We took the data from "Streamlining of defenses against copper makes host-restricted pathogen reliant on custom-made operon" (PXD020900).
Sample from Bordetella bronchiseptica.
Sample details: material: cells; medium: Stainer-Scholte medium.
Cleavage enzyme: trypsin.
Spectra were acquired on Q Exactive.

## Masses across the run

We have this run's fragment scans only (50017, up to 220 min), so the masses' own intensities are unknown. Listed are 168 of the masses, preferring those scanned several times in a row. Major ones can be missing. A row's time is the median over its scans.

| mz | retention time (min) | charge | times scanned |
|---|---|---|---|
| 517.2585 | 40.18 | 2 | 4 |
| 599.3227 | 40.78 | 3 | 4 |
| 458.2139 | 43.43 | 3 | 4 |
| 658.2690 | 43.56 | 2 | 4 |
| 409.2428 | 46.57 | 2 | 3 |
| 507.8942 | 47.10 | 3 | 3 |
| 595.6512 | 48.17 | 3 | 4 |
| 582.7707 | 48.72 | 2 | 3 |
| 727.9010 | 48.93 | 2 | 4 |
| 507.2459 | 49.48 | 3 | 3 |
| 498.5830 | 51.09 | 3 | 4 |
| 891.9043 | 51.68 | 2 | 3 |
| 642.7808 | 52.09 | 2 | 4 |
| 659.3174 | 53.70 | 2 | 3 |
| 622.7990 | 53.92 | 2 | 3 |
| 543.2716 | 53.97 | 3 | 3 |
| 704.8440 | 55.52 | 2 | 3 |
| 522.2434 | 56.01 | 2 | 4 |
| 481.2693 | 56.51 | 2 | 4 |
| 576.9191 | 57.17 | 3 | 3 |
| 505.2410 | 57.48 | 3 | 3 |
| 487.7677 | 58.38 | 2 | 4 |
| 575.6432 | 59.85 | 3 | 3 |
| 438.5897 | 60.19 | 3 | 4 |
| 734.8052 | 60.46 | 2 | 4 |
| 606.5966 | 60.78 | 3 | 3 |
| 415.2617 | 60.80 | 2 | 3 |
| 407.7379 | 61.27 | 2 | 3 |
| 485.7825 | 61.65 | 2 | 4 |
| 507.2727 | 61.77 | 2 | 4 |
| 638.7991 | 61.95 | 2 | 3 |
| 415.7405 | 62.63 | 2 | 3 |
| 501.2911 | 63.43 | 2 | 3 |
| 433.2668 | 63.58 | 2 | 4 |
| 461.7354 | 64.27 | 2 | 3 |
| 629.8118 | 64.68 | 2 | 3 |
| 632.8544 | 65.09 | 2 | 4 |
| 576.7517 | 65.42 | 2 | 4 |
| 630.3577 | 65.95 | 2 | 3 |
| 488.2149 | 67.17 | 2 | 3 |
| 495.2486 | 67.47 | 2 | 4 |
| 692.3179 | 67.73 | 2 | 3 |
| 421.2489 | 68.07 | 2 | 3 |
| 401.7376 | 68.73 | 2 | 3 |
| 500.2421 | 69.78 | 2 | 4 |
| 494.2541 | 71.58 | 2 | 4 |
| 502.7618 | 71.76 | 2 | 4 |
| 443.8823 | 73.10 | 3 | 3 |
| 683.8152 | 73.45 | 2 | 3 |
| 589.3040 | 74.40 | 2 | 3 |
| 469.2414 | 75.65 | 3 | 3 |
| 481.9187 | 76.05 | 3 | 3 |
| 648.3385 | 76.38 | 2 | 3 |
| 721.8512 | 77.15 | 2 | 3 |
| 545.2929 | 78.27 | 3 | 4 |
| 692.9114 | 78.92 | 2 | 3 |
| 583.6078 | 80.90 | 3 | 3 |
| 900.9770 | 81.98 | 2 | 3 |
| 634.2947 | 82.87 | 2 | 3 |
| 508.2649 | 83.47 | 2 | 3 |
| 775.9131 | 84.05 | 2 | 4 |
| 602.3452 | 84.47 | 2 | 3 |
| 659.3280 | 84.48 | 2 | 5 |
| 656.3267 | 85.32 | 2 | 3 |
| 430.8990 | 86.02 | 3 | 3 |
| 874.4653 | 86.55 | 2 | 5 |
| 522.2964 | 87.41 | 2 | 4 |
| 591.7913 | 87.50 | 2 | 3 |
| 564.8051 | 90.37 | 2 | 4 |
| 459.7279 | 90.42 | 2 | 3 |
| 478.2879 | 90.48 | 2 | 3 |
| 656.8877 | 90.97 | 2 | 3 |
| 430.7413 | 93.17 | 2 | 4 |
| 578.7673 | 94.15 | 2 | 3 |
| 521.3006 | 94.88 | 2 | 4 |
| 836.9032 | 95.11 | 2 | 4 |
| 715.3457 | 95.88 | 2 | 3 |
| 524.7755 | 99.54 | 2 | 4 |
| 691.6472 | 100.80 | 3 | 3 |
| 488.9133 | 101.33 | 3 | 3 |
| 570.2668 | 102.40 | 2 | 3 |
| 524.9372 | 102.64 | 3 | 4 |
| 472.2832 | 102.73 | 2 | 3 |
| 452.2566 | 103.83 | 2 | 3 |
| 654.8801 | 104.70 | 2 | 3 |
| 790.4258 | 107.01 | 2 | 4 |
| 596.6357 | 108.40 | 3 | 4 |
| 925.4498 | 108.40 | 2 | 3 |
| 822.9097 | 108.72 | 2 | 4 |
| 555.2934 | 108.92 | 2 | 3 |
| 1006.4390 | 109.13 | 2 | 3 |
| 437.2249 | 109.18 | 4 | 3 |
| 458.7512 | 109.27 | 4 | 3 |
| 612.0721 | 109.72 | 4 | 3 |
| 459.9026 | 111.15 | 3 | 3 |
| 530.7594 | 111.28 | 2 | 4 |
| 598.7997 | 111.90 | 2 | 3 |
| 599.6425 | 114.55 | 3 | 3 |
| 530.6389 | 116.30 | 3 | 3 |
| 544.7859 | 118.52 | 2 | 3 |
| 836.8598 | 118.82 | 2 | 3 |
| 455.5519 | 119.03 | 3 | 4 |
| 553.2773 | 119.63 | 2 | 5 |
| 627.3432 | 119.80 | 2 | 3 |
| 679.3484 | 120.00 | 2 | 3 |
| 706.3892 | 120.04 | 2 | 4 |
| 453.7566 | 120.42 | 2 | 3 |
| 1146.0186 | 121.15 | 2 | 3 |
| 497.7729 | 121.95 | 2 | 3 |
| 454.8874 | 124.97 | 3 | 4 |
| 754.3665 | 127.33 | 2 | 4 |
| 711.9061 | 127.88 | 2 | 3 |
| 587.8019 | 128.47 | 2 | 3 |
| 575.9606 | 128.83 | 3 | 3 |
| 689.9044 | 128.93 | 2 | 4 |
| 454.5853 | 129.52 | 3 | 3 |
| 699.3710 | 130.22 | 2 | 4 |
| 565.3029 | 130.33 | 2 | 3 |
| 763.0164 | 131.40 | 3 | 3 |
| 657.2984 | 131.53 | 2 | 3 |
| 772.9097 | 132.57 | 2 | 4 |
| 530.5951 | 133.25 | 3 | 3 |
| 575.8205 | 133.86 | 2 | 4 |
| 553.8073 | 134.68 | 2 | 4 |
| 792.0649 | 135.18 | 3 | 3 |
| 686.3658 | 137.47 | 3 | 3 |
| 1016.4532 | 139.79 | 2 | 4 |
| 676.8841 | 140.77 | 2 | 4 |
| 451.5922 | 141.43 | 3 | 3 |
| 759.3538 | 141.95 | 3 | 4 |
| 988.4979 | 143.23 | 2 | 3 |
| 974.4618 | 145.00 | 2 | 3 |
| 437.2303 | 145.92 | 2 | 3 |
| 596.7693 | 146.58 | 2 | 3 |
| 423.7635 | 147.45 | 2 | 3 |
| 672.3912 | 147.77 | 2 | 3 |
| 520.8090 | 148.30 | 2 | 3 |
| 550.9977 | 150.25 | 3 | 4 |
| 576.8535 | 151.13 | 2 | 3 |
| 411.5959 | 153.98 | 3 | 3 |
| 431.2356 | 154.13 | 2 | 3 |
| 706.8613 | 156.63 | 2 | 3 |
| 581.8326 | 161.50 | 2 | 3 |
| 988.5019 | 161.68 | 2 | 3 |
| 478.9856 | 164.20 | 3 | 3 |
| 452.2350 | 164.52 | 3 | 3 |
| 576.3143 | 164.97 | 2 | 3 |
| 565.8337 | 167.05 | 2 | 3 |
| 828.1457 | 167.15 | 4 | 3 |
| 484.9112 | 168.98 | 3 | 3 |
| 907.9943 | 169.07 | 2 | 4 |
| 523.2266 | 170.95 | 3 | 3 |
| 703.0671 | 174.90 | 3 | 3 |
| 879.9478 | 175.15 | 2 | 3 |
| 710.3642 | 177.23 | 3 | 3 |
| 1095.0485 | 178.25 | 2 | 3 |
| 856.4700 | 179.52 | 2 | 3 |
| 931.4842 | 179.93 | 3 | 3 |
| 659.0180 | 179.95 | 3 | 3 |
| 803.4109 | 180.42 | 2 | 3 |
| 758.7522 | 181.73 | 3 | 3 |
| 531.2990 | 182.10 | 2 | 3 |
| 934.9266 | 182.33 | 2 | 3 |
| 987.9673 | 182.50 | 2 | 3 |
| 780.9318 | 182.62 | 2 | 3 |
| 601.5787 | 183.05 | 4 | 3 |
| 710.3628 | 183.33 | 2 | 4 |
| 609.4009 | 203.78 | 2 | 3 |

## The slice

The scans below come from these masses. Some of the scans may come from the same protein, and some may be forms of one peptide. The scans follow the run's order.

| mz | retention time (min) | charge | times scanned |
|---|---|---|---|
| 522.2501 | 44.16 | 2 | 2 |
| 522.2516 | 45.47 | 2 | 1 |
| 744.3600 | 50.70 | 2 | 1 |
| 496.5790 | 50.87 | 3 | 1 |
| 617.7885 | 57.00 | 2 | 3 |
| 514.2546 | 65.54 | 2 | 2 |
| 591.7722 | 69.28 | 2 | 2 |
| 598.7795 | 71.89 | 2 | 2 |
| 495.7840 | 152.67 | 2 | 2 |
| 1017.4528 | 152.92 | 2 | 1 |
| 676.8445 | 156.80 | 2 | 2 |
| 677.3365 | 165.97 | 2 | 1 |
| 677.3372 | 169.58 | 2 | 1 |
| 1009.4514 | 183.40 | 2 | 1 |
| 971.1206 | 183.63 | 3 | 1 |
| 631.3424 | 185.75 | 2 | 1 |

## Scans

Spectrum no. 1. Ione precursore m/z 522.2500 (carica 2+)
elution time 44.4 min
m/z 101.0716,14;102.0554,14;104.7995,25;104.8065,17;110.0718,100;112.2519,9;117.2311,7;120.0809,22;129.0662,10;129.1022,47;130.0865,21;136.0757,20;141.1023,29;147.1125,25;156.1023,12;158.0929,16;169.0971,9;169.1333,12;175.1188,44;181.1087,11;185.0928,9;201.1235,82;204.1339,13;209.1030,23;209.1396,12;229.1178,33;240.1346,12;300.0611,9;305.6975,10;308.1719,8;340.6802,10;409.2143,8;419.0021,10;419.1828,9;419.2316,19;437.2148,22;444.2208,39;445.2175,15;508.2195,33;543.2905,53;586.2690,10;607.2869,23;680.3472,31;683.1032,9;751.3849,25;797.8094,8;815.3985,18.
Suggested sequence: DIAHVGM[Oxidation]ER
Conf.: firm
Close rivals: none in contention
Peaks accounted for:
102.0554  imm. E
110.0718  imm. H
158.0929  y1-NH3
175.1188  y1
201.1235  a2
229.1178  b2
308.1719  AHV internal
437.2148  b4
444.2208  y4-CH4SO
508.2195  y4
543.2905  y5-CH4SO
607.2869  y5
680.3472  y6-CH4SO
751.3849  y7-CH4SO

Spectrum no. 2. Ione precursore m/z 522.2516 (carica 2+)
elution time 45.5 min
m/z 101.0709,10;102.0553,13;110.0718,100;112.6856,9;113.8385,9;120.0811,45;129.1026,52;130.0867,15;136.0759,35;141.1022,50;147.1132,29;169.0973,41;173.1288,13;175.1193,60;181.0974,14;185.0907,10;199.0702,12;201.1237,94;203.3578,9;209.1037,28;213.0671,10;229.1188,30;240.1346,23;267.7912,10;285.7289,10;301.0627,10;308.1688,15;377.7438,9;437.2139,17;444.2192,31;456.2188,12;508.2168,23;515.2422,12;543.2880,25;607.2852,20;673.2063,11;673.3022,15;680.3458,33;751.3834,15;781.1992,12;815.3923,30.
Same precursor as scan 1. Recurring here: that scan's b2, b4, y1, y4 and y5.
Suggested sequence: DIAHVGM[Oxidation]ER
Conf.: firm
Close rivals: none in contention
Peaks accounted for:
102.0553  imm. E
110.0718  imm. H
175.1193  y1
201.1237  a2
229.1188  b2
437.2139  b4
444.2192  y4-CH4SO
456.2188  y8-NH3++
508.2168  y4
543.2880  y5-CH4SO
607.2852  y5
680.3458  y6-CH4SO
751.3834  y7-CH4SO
815.3923  y7

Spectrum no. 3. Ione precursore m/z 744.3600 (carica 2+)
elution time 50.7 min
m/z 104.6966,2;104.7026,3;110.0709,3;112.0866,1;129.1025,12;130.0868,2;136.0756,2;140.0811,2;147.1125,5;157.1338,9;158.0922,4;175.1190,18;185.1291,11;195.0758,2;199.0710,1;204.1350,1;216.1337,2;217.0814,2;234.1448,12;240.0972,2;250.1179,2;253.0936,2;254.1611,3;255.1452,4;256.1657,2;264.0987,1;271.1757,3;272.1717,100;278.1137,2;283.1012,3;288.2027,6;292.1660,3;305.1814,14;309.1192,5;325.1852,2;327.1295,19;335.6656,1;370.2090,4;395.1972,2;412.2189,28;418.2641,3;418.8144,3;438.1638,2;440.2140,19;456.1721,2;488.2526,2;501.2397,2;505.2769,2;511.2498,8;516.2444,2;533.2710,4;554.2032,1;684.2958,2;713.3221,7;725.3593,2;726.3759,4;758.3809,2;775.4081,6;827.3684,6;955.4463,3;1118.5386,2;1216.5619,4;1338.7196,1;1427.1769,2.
Suggested sequence: ALANYKNPDNDPR
Conf.: good
Close rivals: none in contention
Peaks accounted for:
112.0866  imm. R-NH3
136.0756  imm. Y
157.1338  a2
158.0922  y1-NH3
175.1190  y1
185.1291  b2
250.1179  NY-CO internal
254.1611  y2-H2O
255.1452  y2-NH3
256.1657  b3
272.1717  y2
278.1137  NY internal
292.1660  YK internal
327.1295  NPD internal
370.2090  b4
501.2397  y4
505.2769  a5
516.2444  b5-NH3
533.2710  b5
713.3221  y6
758.3809  b7-NH3
775.4081  b7
827.3684  y7
955.4463  y8
1118.5386  y9
1216.5619  b11

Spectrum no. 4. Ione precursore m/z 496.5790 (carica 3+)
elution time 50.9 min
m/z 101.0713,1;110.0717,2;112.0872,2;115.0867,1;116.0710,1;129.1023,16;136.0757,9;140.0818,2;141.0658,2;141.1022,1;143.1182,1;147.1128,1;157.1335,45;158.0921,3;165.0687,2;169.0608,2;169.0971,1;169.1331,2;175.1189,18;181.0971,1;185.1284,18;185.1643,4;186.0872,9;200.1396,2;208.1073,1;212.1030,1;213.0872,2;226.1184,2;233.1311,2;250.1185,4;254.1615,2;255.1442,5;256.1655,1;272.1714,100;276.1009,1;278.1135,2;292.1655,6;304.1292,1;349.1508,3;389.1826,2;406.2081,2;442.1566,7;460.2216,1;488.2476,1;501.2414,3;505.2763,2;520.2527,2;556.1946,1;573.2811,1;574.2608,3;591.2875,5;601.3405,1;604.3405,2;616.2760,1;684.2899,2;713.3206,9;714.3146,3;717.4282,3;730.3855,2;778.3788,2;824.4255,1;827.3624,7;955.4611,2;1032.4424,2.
Same neutral mass as scan 3, at another charge and at about the same time. The peaks in common include that scan's b2, b3, y1, y2, y4, y6, y7 and y8.
Suggested sequence: ALANYKNPDNDPR
Conf.: firm
Close rivals: none in contention
Peaks accounted for:
112.0872  imm. R-NH3
136.0757  imm. Y
157.1335  a2
158.0921  y1-NH3
175.1189  y1
185.1284  b2
186.0872  AN internal
212.1030  NP internal
213.0872  PD internal
250.1185  NY-CO internal
254.1615  y2-H2O
255.1442  y2-NH3
256.1655  b3
272.1714  y2
278.1135  NY internal
292.1655  YK internal
349.1508  ANY internal
406.2081  NYK internal
442.1566  PDND internal
501.2414  y4
520.2527  NYKN internal
713.3206  y6
827.3624  y7
955.4611  y8

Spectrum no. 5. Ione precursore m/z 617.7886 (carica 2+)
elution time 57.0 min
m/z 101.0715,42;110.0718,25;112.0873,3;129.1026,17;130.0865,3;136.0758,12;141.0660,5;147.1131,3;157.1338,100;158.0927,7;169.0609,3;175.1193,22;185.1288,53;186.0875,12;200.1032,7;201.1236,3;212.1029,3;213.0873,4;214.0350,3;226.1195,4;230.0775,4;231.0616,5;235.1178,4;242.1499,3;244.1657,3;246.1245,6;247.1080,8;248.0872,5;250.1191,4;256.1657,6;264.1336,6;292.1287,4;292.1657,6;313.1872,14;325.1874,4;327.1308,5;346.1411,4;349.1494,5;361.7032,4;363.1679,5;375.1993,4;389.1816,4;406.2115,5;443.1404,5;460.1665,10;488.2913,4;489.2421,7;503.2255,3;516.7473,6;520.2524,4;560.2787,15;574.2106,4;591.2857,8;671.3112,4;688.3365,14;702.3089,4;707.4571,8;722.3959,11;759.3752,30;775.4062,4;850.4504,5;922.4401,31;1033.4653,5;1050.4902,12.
Against scan 3, this peptide measures about 253.14 Da lighter. The peaks in common include scan 3's b2, b3 and b7. Shifted by that mass: scan 3's y8 to 702.3089 (y6 here).
Suggested sequence: ALANYKNPDND
Conf.: firm
Close rivals: none in contention
Peaks accounted for:
136.0758  imm. Y
157.1338  a2
185.1288  b2
230.0775  y2-H2O
231.0616  y2-NH3
248.0872  y2
256.1657  b3
327.1308  NPD internal
349.1494  ANY internal
406.2115  NYK internal
443.1404  y4-NH3
460.1665  y4
520.2524  NYKN internal
574.2106  y5
702.3089  y6
775.4062  b7

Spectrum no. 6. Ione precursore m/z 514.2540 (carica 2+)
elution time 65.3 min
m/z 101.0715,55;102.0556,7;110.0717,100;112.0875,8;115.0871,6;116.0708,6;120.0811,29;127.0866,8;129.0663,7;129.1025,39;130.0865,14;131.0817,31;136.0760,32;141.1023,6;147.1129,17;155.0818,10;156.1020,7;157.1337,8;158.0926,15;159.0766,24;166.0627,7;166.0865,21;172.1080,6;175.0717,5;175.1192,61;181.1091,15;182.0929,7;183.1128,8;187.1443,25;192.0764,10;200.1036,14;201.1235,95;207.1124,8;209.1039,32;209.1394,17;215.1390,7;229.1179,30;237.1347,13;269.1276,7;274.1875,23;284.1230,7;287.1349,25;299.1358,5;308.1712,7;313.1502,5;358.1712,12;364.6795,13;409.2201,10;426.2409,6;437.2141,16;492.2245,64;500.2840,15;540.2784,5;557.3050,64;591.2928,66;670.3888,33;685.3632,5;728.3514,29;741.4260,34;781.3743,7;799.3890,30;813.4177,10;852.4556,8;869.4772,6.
Compared with scan 1, the neutral mass is about 15.99 Da lighter. The peaks in common include that scan's b2, b4 and y1. Shifted by that mass: scan 1's y4 to 492.2245, y5 to 591.2928.
Suggested sequence: DIAHVGMER
Conf.: firm
Close rivals: none in contention
Peaks accounted for:
102.0556  imm. E
110.0717  imm. H
112.0875  imm. R-NH3
158.0926  y1-NH3
175.1192  y1
181.1091  AH-CO internal
201.1235  a2
209.1039  AH internal
209.1394  HV-CO internal
229.1179  b2
237.1347  HV internal
287.1349  y2-NH3
308.1712  AHV internal
364.6795  y6++
409.2201  a4
437.2141  b4
492.2245  y4
591.2928  y5
728.3514  y6
781.3743  y7-H2O
799.3890  y7
Likely co-fragmented peptide: SAQALGPEVR (2+), giving b2 159.0766, y2 274.1875, b4 358.1712, y4 500.2840, y5 557.3050, y6 670.3888, y7 741.4260

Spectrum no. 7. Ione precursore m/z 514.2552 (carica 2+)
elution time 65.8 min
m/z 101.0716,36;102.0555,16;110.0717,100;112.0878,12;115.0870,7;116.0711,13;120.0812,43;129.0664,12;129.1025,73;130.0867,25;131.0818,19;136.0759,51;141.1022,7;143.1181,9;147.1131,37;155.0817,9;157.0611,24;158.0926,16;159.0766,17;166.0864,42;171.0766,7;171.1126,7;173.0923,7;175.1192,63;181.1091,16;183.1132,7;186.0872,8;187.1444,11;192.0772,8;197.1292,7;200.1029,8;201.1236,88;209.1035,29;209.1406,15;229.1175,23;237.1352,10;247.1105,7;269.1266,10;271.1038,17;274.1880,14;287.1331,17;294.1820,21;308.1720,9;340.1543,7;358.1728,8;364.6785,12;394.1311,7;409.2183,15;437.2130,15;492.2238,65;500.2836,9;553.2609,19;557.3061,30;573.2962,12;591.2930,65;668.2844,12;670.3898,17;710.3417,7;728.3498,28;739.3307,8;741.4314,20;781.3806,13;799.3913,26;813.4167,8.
Same precursor as scan 6. Recurring here: scan 6's b2, b4, y1, y4, y5, y6, y6++ and y7.
Suggested sequence: DIAHVGMER
Conf.: firm
Close rivals: none in contention
Peaks accounted for:
102.0555  imm. E
110.0717  imm. H
112.0878  imm. R-NH3
158.0926  y1-NH3
175.1192  y1
201.1236  a2
229.1175  b2
287.1331  y2-NH3
308.1720  AHV internal
364.6785  y6++
409.2183  a4
437.2130  b4
492.2238  y4
591.2930  y5
710.3417  y6-H2O
728.3498  y6
781.3806  y7-H2O
799.3913  y7
Likely co-fragmented peptide: SAQALGPEVR (2+), giving b2 159.0766, y2 274.1880, b4 358.1728, y4 500.2836, y5 557.3061, y6 670.3898

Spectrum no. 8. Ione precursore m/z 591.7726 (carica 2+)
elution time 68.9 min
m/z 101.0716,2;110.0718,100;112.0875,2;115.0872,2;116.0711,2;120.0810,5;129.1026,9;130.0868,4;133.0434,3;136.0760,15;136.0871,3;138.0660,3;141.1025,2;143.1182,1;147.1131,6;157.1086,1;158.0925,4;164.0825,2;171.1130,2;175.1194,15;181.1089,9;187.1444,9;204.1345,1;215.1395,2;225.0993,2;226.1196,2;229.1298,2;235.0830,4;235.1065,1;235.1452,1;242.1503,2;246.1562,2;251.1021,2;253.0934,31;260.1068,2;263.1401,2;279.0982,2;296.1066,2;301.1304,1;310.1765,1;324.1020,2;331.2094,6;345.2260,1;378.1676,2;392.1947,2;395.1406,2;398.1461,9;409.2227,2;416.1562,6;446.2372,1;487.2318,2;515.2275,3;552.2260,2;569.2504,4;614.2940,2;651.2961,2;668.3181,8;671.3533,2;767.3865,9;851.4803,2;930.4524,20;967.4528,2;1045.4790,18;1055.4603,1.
Suggested sequence: HDYVVC[Carbamidomethyl]YAR
Conf.: firm
Close rivals: none in contention
Peaks accounted for:
110.0718  imm. H
112.0875  imm. R-NH3
133.0434  imm. C(cam)
136.0760  imm. Y
157.1086  y1-H2O
158.0925  y1-NH3
175.1194  y1
225.0993  a2
229.1298  y2-NH3
235.0830  b2-H2O
235.1065  YA internal
235.1452  YV-CO internal
246.1562  y2
251.1021  DY-CO internal
253.0934  b2
260.1068  VC[Carbamidomethyl] internal
263.1401  YV internal
279.0982  DY internal
296.1066  C[Carbamidomethyl]Y-CO internal
324.1020  C[Carbamidomethyl]Y internal
378.1676  DYV internal
392.1947  y3-NH3
395.1406  C[Carbamidomethyl]YA internal
398.1461  b3-H2O
409.2227  y3
416.1562  b3
487.2318  a4
515.2275  b4
552.2260  y4-NH3
569.2504  y4
614.2940  b5
651.2961  y5-NH3
668.3181  y5
767.3865  y6
930.4524  y7
1045.4790  y8

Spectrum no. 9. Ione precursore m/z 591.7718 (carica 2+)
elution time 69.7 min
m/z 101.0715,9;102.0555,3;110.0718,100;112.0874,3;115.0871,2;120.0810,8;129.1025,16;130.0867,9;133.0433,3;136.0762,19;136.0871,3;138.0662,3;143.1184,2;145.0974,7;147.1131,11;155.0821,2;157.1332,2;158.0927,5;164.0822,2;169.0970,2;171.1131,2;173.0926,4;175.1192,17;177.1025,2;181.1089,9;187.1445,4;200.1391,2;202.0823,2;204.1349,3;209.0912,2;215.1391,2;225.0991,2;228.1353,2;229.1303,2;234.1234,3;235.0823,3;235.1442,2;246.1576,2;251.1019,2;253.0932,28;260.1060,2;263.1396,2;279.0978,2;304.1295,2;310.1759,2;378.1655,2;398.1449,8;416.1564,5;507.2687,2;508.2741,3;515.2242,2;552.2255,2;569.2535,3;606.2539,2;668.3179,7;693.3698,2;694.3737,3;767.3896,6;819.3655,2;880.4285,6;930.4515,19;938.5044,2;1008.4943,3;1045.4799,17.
The same precursor as scan 8. The peaks in common include that scan's b4, y1, y2, y4, y5, y6, y7 and y8.
Suggested sequence: HDYVVC[Carbamidomethyl]YAR
Conf.: firm
Close rivals: none in contention
Peaks accounted for:
110.0718  imm. H
112.0874  imm. R-NH3
133.0433  imm. C(cam)
136.0762  imm. Y
158.0927  y1-NH3
175.1192  y1
225.0991  a2
229.1303  y2-NH3
235.0823  b2-H2O
235.1442  YV-CO internal
246.1576  y2
251.1019  DY-CO internal
253.0932  b2
260.1060  VC[Carbamidomethyl] internal
263.1396  YV internal
279.0978  DY internal
378.1655  DYV internal
398.1449  b3-H2O
416.1564  b3
515.2242  b4
552.2255  y4-NH3
569.2535  y4
668.3179  y5
767.3896  y6
930.4515  y7
1045.4799  y8

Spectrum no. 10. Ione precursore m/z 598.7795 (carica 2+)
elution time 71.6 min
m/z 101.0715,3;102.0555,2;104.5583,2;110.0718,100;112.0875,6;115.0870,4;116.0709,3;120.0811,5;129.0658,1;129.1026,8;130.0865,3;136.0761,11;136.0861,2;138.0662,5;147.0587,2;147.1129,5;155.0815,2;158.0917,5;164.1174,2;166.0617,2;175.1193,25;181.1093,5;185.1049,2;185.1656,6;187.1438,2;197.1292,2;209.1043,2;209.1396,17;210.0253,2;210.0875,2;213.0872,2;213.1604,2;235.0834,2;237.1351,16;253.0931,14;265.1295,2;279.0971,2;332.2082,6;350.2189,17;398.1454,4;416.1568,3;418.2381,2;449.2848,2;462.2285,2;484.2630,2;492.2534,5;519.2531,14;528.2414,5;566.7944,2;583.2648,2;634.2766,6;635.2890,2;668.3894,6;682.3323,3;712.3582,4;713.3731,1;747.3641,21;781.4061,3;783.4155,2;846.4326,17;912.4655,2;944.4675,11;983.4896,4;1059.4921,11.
Relative to scan 8, this peptide measures about 14.01 Da heavier. Recurring here: scan 8's b2, b3 and y1. Moved by the same mass: that scan's y4 to 583.2648, y5 to 682.3323, y6 to 781.4061, y7 to 944.4675, y8 to 1059.4921.
Suggested sequence: HDYVVC[Propionamide]YAR
Conf.: fair
Close rivals: none in contention
Peaks accounted for:
110.0718  imm. H
112.0875  imm. R-NH3
136.0761  imm. Y
158.0917  y1-NH3
175.1193  y1
235.0834  b2-H2O
253.0931  b2
279.0971  DY internal
398.1454  b3-H2O
416.1568  b3
583.2648  y4
682.3323  y5
781.4061  y6
944.4675  y7
1059.4921  y8

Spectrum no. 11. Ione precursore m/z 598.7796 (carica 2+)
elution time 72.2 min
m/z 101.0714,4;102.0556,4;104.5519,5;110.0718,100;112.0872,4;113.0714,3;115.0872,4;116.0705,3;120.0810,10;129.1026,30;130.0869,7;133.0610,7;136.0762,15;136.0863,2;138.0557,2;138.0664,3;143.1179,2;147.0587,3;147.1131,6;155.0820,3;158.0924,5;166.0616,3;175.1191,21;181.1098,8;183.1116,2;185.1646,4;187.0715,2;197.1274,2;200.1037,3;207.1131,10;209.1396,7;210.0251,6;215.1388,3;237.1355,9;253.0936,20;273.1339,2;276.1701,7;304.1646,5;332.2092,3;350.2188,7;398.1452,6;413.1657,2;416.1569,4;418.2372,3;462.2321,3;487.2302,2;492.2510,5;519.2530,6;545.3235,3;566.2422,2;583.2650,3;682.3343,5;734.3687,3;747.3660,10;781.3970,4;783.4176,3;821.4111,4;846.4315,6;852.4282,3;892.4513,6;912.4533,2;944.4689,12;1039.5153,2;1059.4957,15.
Compared with scan 8, the neutral mass is about 14.01 Da heavier. Shared peaks include scan 8's b2, b3 and y1. Moved by the same mass: scan 8's y4 to 583.2650, y5 to 682.3343, y6 to 781.3970, y7 to 944.4689, y8 to 1059.4957.
Suggested sequence: HDYVVC[Propionamide]YAR
Conf.: fair
Close rivals: none in contention
Peaks accounted for:
110.0718  imm. H
112.0872  imm. R-NH3
136.0762  imm. Y
158.0924  y1-NH3
175.1191  y1
253.0936  b2
398.1452  b3-H2O
416.1569  b3
566.2422  y4-NH3
583.2650  y4
682.3343  y5
781.3970  y6
944.4689  y7
1059.4957  y8

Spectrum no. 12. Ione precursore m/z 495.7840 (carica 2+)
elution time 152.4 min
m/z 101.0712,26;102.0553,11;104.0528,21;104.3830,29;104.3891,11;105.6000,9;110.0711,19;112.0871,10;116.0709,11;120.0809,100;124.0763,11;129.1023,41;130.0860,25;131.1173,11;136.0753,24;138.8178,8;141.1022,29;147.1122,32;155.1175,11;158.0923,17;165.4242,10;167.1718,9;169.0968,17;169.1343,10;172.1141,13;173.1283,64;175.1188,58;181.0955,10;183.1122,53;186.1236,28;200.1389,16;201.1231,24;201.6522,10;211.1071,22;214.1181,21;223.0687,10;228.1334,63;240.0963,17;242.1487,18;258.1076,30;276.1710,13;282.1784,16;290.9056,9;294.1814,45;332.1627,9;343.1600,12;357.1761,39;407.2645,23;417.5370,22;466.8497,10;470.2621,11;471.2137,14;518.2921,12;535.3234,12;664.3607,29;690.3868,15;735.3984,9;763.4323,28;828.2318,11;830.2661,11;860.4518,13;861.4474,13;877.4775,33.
Suggested sequence: INVEQIFK
Conf.: firm
Close rivals: none in contention
Peaks accounted for:
101.0712  imm. Q
102.0553  imm. E
120.0809  imm. F
129.1023  y1-H2O
130.0860  y1-NH3
147.1122  y1
200.1389  a2
211.1071  b2-NH3
228.1334  b2
276.1710  y2-H2O
294.1814  y2
343.1600  NVE internal
357.1761  VEQ internal
407.2645  y3
470.2621  VEQI internal
518.2921  y4-NH3
535.3234  y4
664.3607  y5
763.4323  y6
860.4518  y7-NH3
861.4474  y7-NH3 M+1
877.4775  y7

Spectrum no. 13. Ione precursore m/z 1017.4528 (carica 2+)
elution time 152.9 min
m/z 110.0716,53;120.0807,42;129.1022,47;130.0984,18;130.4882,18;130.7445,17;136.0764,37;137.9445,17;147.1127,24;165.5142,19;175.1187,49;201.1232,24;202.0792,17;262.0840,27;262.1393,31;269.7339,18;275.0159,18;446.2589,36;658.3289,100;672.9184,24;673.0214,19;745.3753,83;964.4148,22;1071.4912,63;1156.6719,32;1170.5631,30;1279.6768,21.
Suggested sequence: IDTSNM[Oxidation]ADVYYSPDALDK
Conf.: good
Close rivals: none in contention
Peaks accounted for:
129.1022  y1-H2O
136.0764  imm. Y
147.1127  y1
201.1232  a2
202.0792  SN internal
262.0840  NM[Oxidation] internal
262.1393  y2
446.2589  y4
658.3289  y6
745.3753  y7
1071.4912  y9
1170.5631  y10

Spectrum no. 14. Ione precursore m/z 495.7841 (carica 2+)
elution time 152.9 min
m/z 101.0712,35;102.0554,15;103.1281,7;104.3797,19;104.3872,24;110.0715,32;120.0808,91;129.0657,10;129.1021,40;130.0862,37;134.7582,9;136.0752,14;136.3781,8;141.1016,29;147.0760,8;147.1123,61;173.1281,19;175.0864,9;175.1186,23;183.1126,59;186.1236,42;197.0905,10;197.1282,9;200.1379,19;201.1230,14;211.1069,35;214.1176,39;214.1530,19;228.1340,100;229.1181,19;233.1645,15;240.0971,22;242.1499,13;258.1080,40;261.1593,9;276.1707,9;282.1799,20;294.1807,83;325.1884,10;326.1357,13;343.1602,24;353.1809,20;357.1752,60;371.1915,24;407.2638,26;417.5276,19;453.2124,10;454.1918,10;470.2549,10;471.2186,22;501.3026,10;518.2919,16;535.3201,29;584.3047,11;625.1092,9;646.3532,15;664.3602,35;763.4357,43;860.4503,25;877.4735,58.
Same precursor as scan 12. Shared peaks include that scan's b2, y1, y2, y3, y4, y5, y6 and y7.
Suggested sequence: INVEQIFK
Conf.: firm
Close rivals: none in contention
Peaks accounted for:
101.0712  imm. Q
102.0554  imm. E
120.0808  imm. F
129.1021  y1-H2O
130.0862  y1-NH3
147.1123  y1
186.1236  NV-CO internal
200.1379  a2
201.1230  VE-CO internal
211.1069  b2-NH3
214.1176  NV internal
214.1530  QI-CO internal
228.1340  b2
229.1181  VE internal
233.1645  IF-CO internal
240.0971  EQ-H2O internal
242.1499  QI internal
258.1080  EQ internal
261.1593  IF internal
276.1707  y2-H2O
294.1807  y2
343.1602  NVE internal
353.1809  EQI-H2O internal
357.1752  VEQ internal
371.1915  EQI internal
407.2638  y3
471.2186  NVEQ internal
518.2919  y4-NH3
535.3201  y4
584.3047  b5
646.3532  y5-H2O
664.3602  y5
763.4357  y6
860.4503  y7-NH3
877.4735  y7

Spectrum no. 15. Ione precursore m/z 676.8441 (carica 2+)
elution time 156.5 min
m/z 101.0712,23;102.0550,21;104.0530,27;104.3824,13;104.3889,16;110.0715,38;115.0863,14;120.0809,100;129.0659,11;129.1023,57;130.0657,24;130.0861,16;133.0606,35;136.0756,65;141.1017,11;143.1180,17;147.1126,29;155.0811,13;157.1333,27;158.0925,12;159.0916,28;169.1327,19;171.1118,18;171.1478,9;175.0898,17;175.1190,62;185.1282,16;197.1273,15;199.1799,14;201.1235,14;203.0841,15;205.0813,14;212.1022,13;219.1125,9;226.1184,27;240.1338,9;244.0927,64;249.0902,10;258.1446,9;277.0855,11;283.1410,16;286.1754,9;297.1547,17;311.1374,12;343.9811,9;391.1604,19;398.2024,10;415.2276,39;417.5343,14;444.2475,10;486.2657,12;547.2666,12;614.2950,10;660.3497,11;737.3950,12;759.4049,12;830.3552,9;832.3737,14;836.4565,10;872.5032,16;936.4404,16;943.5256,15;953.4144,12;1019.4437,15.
Suggested sequence: DQFYVLTAPNGK
Conf.: good
Close rivals: none in contention
Peaks accounted for:
101.0712  imm. Q
120.0809  imm. F
129.1023  y1-H2O
130.0861  y1-NH3
136.0756  imm. Y
147.1126  y1
244.0927  b2
283.1410  APN internal
286.1754  LTA internal
391.1604  b3
398.2024  y4-NH3
415.2276  y4
486.2657  y5

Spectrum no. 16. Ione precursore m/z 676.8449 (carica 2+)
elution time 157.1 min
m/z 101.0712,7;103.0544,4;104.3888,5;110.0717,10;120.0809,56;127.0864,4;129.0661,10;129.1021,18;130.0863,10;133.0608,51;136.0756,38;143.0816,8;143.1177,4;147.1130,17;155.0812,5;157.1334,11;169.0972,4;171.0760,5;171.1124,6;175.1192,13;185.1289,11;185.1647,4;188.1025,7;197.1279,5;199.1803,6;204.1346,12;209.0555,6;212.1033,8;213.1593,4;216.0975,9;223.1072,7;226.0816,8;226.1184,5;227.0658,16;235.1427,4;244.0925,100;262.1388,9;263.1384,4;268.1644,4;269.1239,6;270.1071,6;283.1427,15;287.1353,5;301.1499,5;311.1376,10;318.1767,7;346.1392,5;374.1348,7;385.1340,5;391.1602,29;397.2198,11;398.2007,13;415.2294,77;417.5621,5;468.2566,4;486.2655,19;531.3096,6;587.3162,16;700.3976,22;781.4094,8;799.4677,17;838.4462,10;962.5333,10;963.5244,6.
Same precursor as scan 15. The peaks in common include scan 15's b2, b3, y1, y4 and y5.
Suggested sequence: DQFYVLTAPNGK
Conf.: firm
Close rivals: none in contention
Peaks accounted for:
101.0712  imm. Q
120.0809  imm. F
129.1021  y1-H2O
130.0863  y1-NH3
136.0756  imm. Y
147.1130  y1
169.0972  AP internal
185.1647  VL-CO internal
204.1346  y2
212.1033  PN internal
213.1593  VL internal
216.0975  a2
226.0816  b2-H2O
227.0658  b2-NH3
235.1427  YV-CO internal
244.0925  b2
263.1384  YV internal
269.1239  PNG internal
283.1427  FY-CO internal
301.1499  y3-NH3
311.1376  FY internal
318.1767  y3
374.1348  b3-NH3
391.1602  b3
397.2198  y4-H2O
398.2007  y4-NH3
415.2294  y4
486.2655  y5
587.3162  y6
700.3976  y7
799.4677  y8
962.5333  y9

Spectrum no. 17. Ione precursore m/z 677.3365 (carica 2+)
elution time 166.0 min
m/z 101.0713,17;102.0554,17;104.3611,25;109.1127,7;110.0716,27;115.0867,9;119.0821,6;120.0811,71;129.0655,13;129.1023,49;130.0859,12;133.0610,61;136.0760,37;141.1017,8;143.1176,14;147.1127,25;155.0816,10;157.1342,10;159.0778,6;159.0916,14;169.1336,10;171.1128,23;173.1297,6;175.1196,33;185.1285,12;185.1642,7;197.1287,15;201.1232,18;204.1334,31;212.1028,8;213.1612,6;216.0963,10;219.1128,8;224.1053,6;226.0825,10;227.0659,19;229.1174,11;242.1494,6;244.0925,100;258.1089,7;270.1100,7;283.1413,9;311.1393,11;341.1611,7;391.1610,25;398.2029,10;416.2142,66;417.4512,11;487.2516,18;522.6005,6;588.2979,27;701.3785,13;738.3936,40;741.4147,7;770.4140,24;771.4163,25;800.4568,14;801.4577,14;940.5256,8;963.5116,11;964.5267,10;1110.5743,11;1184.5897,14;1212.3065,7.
Against scan 16, the neutral mass is about 0.98 Da heavier. The peaks in common include scan 16's b2, b3, y1 and y2. Moved by the same mass: that scan's y4 to 416.2142, y5 to 487.2516, y6 to 588.2979, y7 to 701.3785, y8 to 800.4568.
Suggested sequence: DQFYVLTAPN[Deamidated]GK
Conf.: firm
Close rivals: none in contention
Peaks accounted for:
101.0713  imm. Q
120.0811  imm. F
129.1023  y1-H2O
130.0859  y1-NH3
136.0760  imm. Y
147.1127  y1
185.1642  VL-CO internal
204.1334  y2
213.1612  VL internal
216.0963  a2
226.0825  b2-H2O
227.0659  b2-NH3
244.0925  b2
270.1100  PN[Deamidated]G internal
283.1413  FY-CO internal
311.1393  FY internal
391.1610  b3
398.2029  y4-H2O
416.2142  y4
487.2516  y5
588.2979  y6
701.3785  y7
800.4568  y8
801.4577  y8 M+1
963.5116  y9
1110.5743  y10

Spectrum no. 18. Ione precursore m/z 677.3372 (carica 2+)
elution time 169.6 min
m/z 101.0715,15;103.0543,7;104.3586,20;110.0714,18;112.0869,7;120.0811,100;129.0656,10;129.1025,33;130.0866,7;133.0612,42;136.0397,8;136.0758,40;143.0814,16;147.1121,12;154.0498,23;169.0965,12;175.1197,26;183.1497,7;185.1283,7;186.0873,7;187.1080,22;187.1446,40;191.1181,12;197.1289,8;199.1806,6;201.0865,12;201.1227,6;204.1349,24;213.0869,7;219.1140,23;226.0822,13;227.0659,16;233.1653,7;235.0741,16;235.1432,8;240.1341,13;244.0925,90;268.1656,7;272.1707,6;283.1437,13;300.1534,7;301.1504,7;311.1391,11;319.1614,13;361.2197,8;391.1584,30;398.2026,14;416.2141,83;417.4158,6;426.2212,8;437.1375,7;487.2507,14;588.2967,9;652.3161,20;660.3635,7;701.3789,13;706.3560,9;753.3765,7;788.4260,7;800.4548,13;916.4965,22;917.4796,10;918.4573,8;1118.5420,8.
Same precursor as scan 17, but 4 min later. Shared peaks include that scan's b3, y1, y2, y4, y5, y6, y7 and y8.
Suggested sequence: DQFYVLTAPN[Deamidated]GK
Conf.: firm
Close rivals: none in contention
Peaks accounted for:
101.0715  imm. Q
120.0811  imm. F
129.1025  y1-H2O
130.0866  y1-NH3
136.0758  imm. Y
147.1121  y1
169.0965  AP internal
187.1080  y2-NH3
204.1349  y2
213.0869  PN[Deamidated] internal
226.0822  b2-H2O
227.0659  b2-NH3
244.0925  b2
283.1437  FY-CO internal
301.1504  y3-H2O
311.1391  FY internal
319.1614  y3
391.1584  b3
398.2026  y4-H2O
416.2141  y4
487.2507  y5
588.2967  y6
701.3789  y7
800.4548  y8

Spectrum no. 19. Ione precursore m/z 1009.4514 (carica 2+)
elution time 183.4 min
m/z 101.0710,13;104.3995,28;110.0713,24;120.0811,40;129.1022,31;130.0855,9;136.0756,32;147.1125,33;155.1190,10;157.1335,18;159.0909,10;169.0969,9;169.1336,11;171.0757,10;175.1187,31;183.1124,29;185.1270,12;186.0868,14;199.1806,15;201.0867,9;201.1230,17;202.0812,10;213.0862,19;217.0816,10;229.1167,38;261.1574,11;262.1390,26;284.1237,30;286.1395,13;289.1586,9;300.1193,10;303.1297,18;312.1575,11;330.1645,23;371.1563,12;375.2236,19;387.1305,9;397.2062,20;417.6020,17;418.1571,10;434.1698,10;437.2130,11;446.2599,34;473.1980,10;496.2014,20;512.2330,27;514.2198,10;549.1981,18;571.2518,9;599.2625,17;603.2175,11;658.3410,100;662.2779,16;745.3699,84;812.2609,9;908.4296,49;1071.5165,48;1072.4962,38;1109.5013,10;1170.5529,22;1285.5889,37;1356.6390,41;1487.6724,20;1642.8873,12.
Compared with scan 13, the neutral mass is about 16.00 Da lighter. The peaks in common include that scan's y1, y2, y4, y6, y7 and y10.
Suggested sequence: IDTSNMADVYYSPDALDK
Conf.: firm
Close rivals: none in contention
Peaks accounted for:
129.1022  y1-H2O
130.0855  y1-NH3
136.0756  imm. Y
147.1125  y1
157.1335  AL-CO internal
185.1270  AL internal
201.1230  a2
202.0812  SN internal
213.0862  PD internal
217.0816  DT internal
229.1167  b2
262.1390  y2
284.1237  PDA internal
286.1395  ADV internal
300.1193  SPD internal
303.1297  TSN internal
312.1575  b3-H2O
330.1645  b3
371.1563  SPDA internal
375.2236  y3
397.2062  PDAL internal
418.1571  DTSN internal
434.1698  TSNM internal
446.2599  y4
512.2330  PDALD internal
514.2198  b5-NH3
658.3410  y6
662.2779  b6
745.3699  y7
908.4296  y8
1170.5529  y10
1285.5889  y11
1356.6390  y12
1487.6724  y13

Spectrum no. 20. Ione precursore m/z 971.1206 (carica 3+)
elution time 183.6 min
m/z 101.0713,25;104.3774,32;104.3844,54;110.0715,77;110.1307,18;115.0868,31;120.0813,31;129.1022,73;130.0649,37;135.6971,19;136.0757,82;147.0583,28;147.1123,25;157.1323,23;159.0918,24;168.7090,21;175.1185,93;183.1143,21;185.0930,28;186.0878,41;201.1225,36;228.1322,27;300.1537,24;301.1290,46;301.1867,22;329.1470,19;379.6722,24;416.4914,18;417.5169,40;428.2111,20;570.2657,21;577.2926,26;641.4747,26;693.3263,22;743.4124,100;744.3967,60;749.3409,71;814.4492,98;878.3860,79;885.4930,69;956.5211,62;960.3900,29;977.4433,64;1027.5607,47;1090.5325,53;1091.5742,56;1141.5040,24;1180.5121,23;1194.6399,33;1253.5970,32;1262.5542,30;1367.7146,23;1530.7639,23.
Suggested sequence: no confident match

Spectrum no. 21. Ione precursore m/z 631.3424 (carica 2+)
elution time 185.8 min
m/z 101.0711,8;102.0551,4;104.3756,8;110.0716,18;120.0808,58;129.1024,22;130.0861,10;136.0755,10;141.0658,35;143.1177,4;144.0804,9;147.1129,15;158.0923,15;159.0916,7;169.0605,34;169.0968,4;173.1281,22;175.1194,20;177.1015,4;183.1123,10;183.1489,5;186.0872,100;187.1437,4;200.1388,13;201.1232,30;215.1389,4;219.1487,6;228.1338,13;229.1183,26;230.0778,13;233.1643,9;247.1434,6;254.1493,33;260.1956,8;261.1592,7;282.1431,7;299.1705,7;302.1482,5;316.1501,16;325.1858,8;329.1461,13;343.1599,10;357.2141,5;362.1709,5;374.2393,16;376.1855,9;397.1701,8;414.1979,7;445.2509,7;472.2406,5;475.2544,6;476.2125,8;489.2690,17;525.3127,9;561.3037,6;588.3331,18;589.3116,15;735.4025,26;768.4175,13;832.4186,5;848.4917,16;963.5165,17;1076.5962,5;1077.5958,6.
Suggested sequence: ANLDLFVDNIK
Conf.: firm
Close rivals: none in contention
Peaks accounted for:
120.0808  imm. F
129.1024  y1-H2O
130.0861  y1-NH3
147.1129  y1
158.0923  a2
169.0605  b2-NH3
186.0872  b2
200.1388  NL-CO internal
201.1232  LD-CO internal
219.1487  FV-CO internal
228.1338  NL internal
229.1183  LD internal
230.0778  DN internal
233.1643  LF-CO internal
247.1434  FV internal
260.1956  y2
261.1592  LF internal
282.1431  b3-NH3
299.1705  b3
329.1461  VDN internal
343.1599  NLD internal
357.2141  y3-NH3
362.1709  FVD internal
374.2393  y3
376.1855  DLF internal
397.1701  b4-NH3
414.1979  b4
472.2406  y4-NH3
475.2544  DLFV internal
476.2125  FVDN internal
489.2690  y4
588.3331  y5
735.4025  y6
848.4917  y7
963.5165  y8
1076.5962  y9
1077.5958  y9 M+1

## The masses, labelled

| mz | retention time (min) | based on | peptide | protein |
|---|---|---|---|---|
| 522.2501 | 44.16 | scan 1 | DIAHVGM[Oxidation]ER | site-specific DNA-methyltransferase (adenine-specific) (A0A0H3LJK0) |
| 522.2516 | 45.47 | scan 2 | DIAHVGM[Oxidation]ER | site-specific DNA-methyltransferase (adenine-specific) (A0A0H3LJK0) |
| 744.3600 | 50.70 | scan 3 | ALANYKNPDNDPR | site-specific DNA-methyltransferase (adenine-specific) (A0A0H3LJK0) |
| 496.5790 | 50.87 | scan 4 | ALANYKNPDNDPR | site-specific DNA-methyltransferase (adenine-specific) (A0A0H3LJK0) |
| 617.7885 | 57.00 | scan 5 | ALANYKNPDND | site-specific DNA-methyltransferase (adenine-specific) (A0A0H3LJK0) |
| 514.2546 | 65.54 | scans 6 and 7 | DIAHVGMER | site-specific DNA-methyltransferase (adenine-specific) (A0A0H3LJK0) |
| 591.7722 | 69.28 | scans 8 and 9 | HDYVVC[Carbamidomethyl]YAR | site-specific DNA-methyltransferase (adenine-specific) (A0A0H3LJK0) |
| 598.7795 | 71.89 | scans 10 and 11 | HDYVVC[Propionamide]YAR (uncertain) | site-specific DNA-methyltransferase (adenine-specific) (A0A0H3LJK0), if the peptide is right |
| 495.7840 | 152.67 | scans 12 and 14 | INVEQIFK | site-specific DNA-methyltransferase (adenine-specific) (A0A0H3LJK0) |
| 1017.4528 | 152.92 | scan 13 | IDTSNM[Oxidation]ADVYYSPDALDK | site-specific DNA-methyltransferase (adenine-specific) (A0A0H3LJK0) |
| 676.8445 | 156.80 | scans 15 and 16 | DQFYVLTAPNGK | site-specific DNA-methyltransferase (adenine-specific) (A0A0H3LJK0) |
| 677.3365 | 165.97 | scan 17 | DQFYVLTAPN[Deamidated]GK | site-specific DNA-methyltransferase (adenine-specific) (A0A0H3LJK0) |
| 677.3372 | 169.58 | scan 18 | DQFYVLTAPN[Deamidated]GK | site-specific DNA-methyltransferase (adenine-specific) (A0A0H3LJK0) |
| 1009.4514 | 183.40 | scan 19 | IDTSNMADVYYSPDALDK | site-specific DNA-methyltransferase (adenine-specific) (A0A0H3LJK0) |
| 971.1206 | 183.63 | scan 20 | unknown | - |
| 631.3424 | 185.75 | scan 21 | ANLDLFVDNIK | site-specific DNA-methyltransferase (adenine-specific) (A0A0H3LJK0) |

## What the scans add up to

- Scans 1, 2, 3, 4, 5, 6, 7, 8, 9, 12, 13, 14, 15, 16, 17, 18, 19 and 21: 8 peptides of site-specific DNA-methyltransferase (adenine-specific) (BB0912, A0A0H3LJK0). These scans cover residues 240-248, 266-278, 296-307, 458-466, 485-513 and 595-602 of its 613 residues. Scans 10 and 11 may belong here too.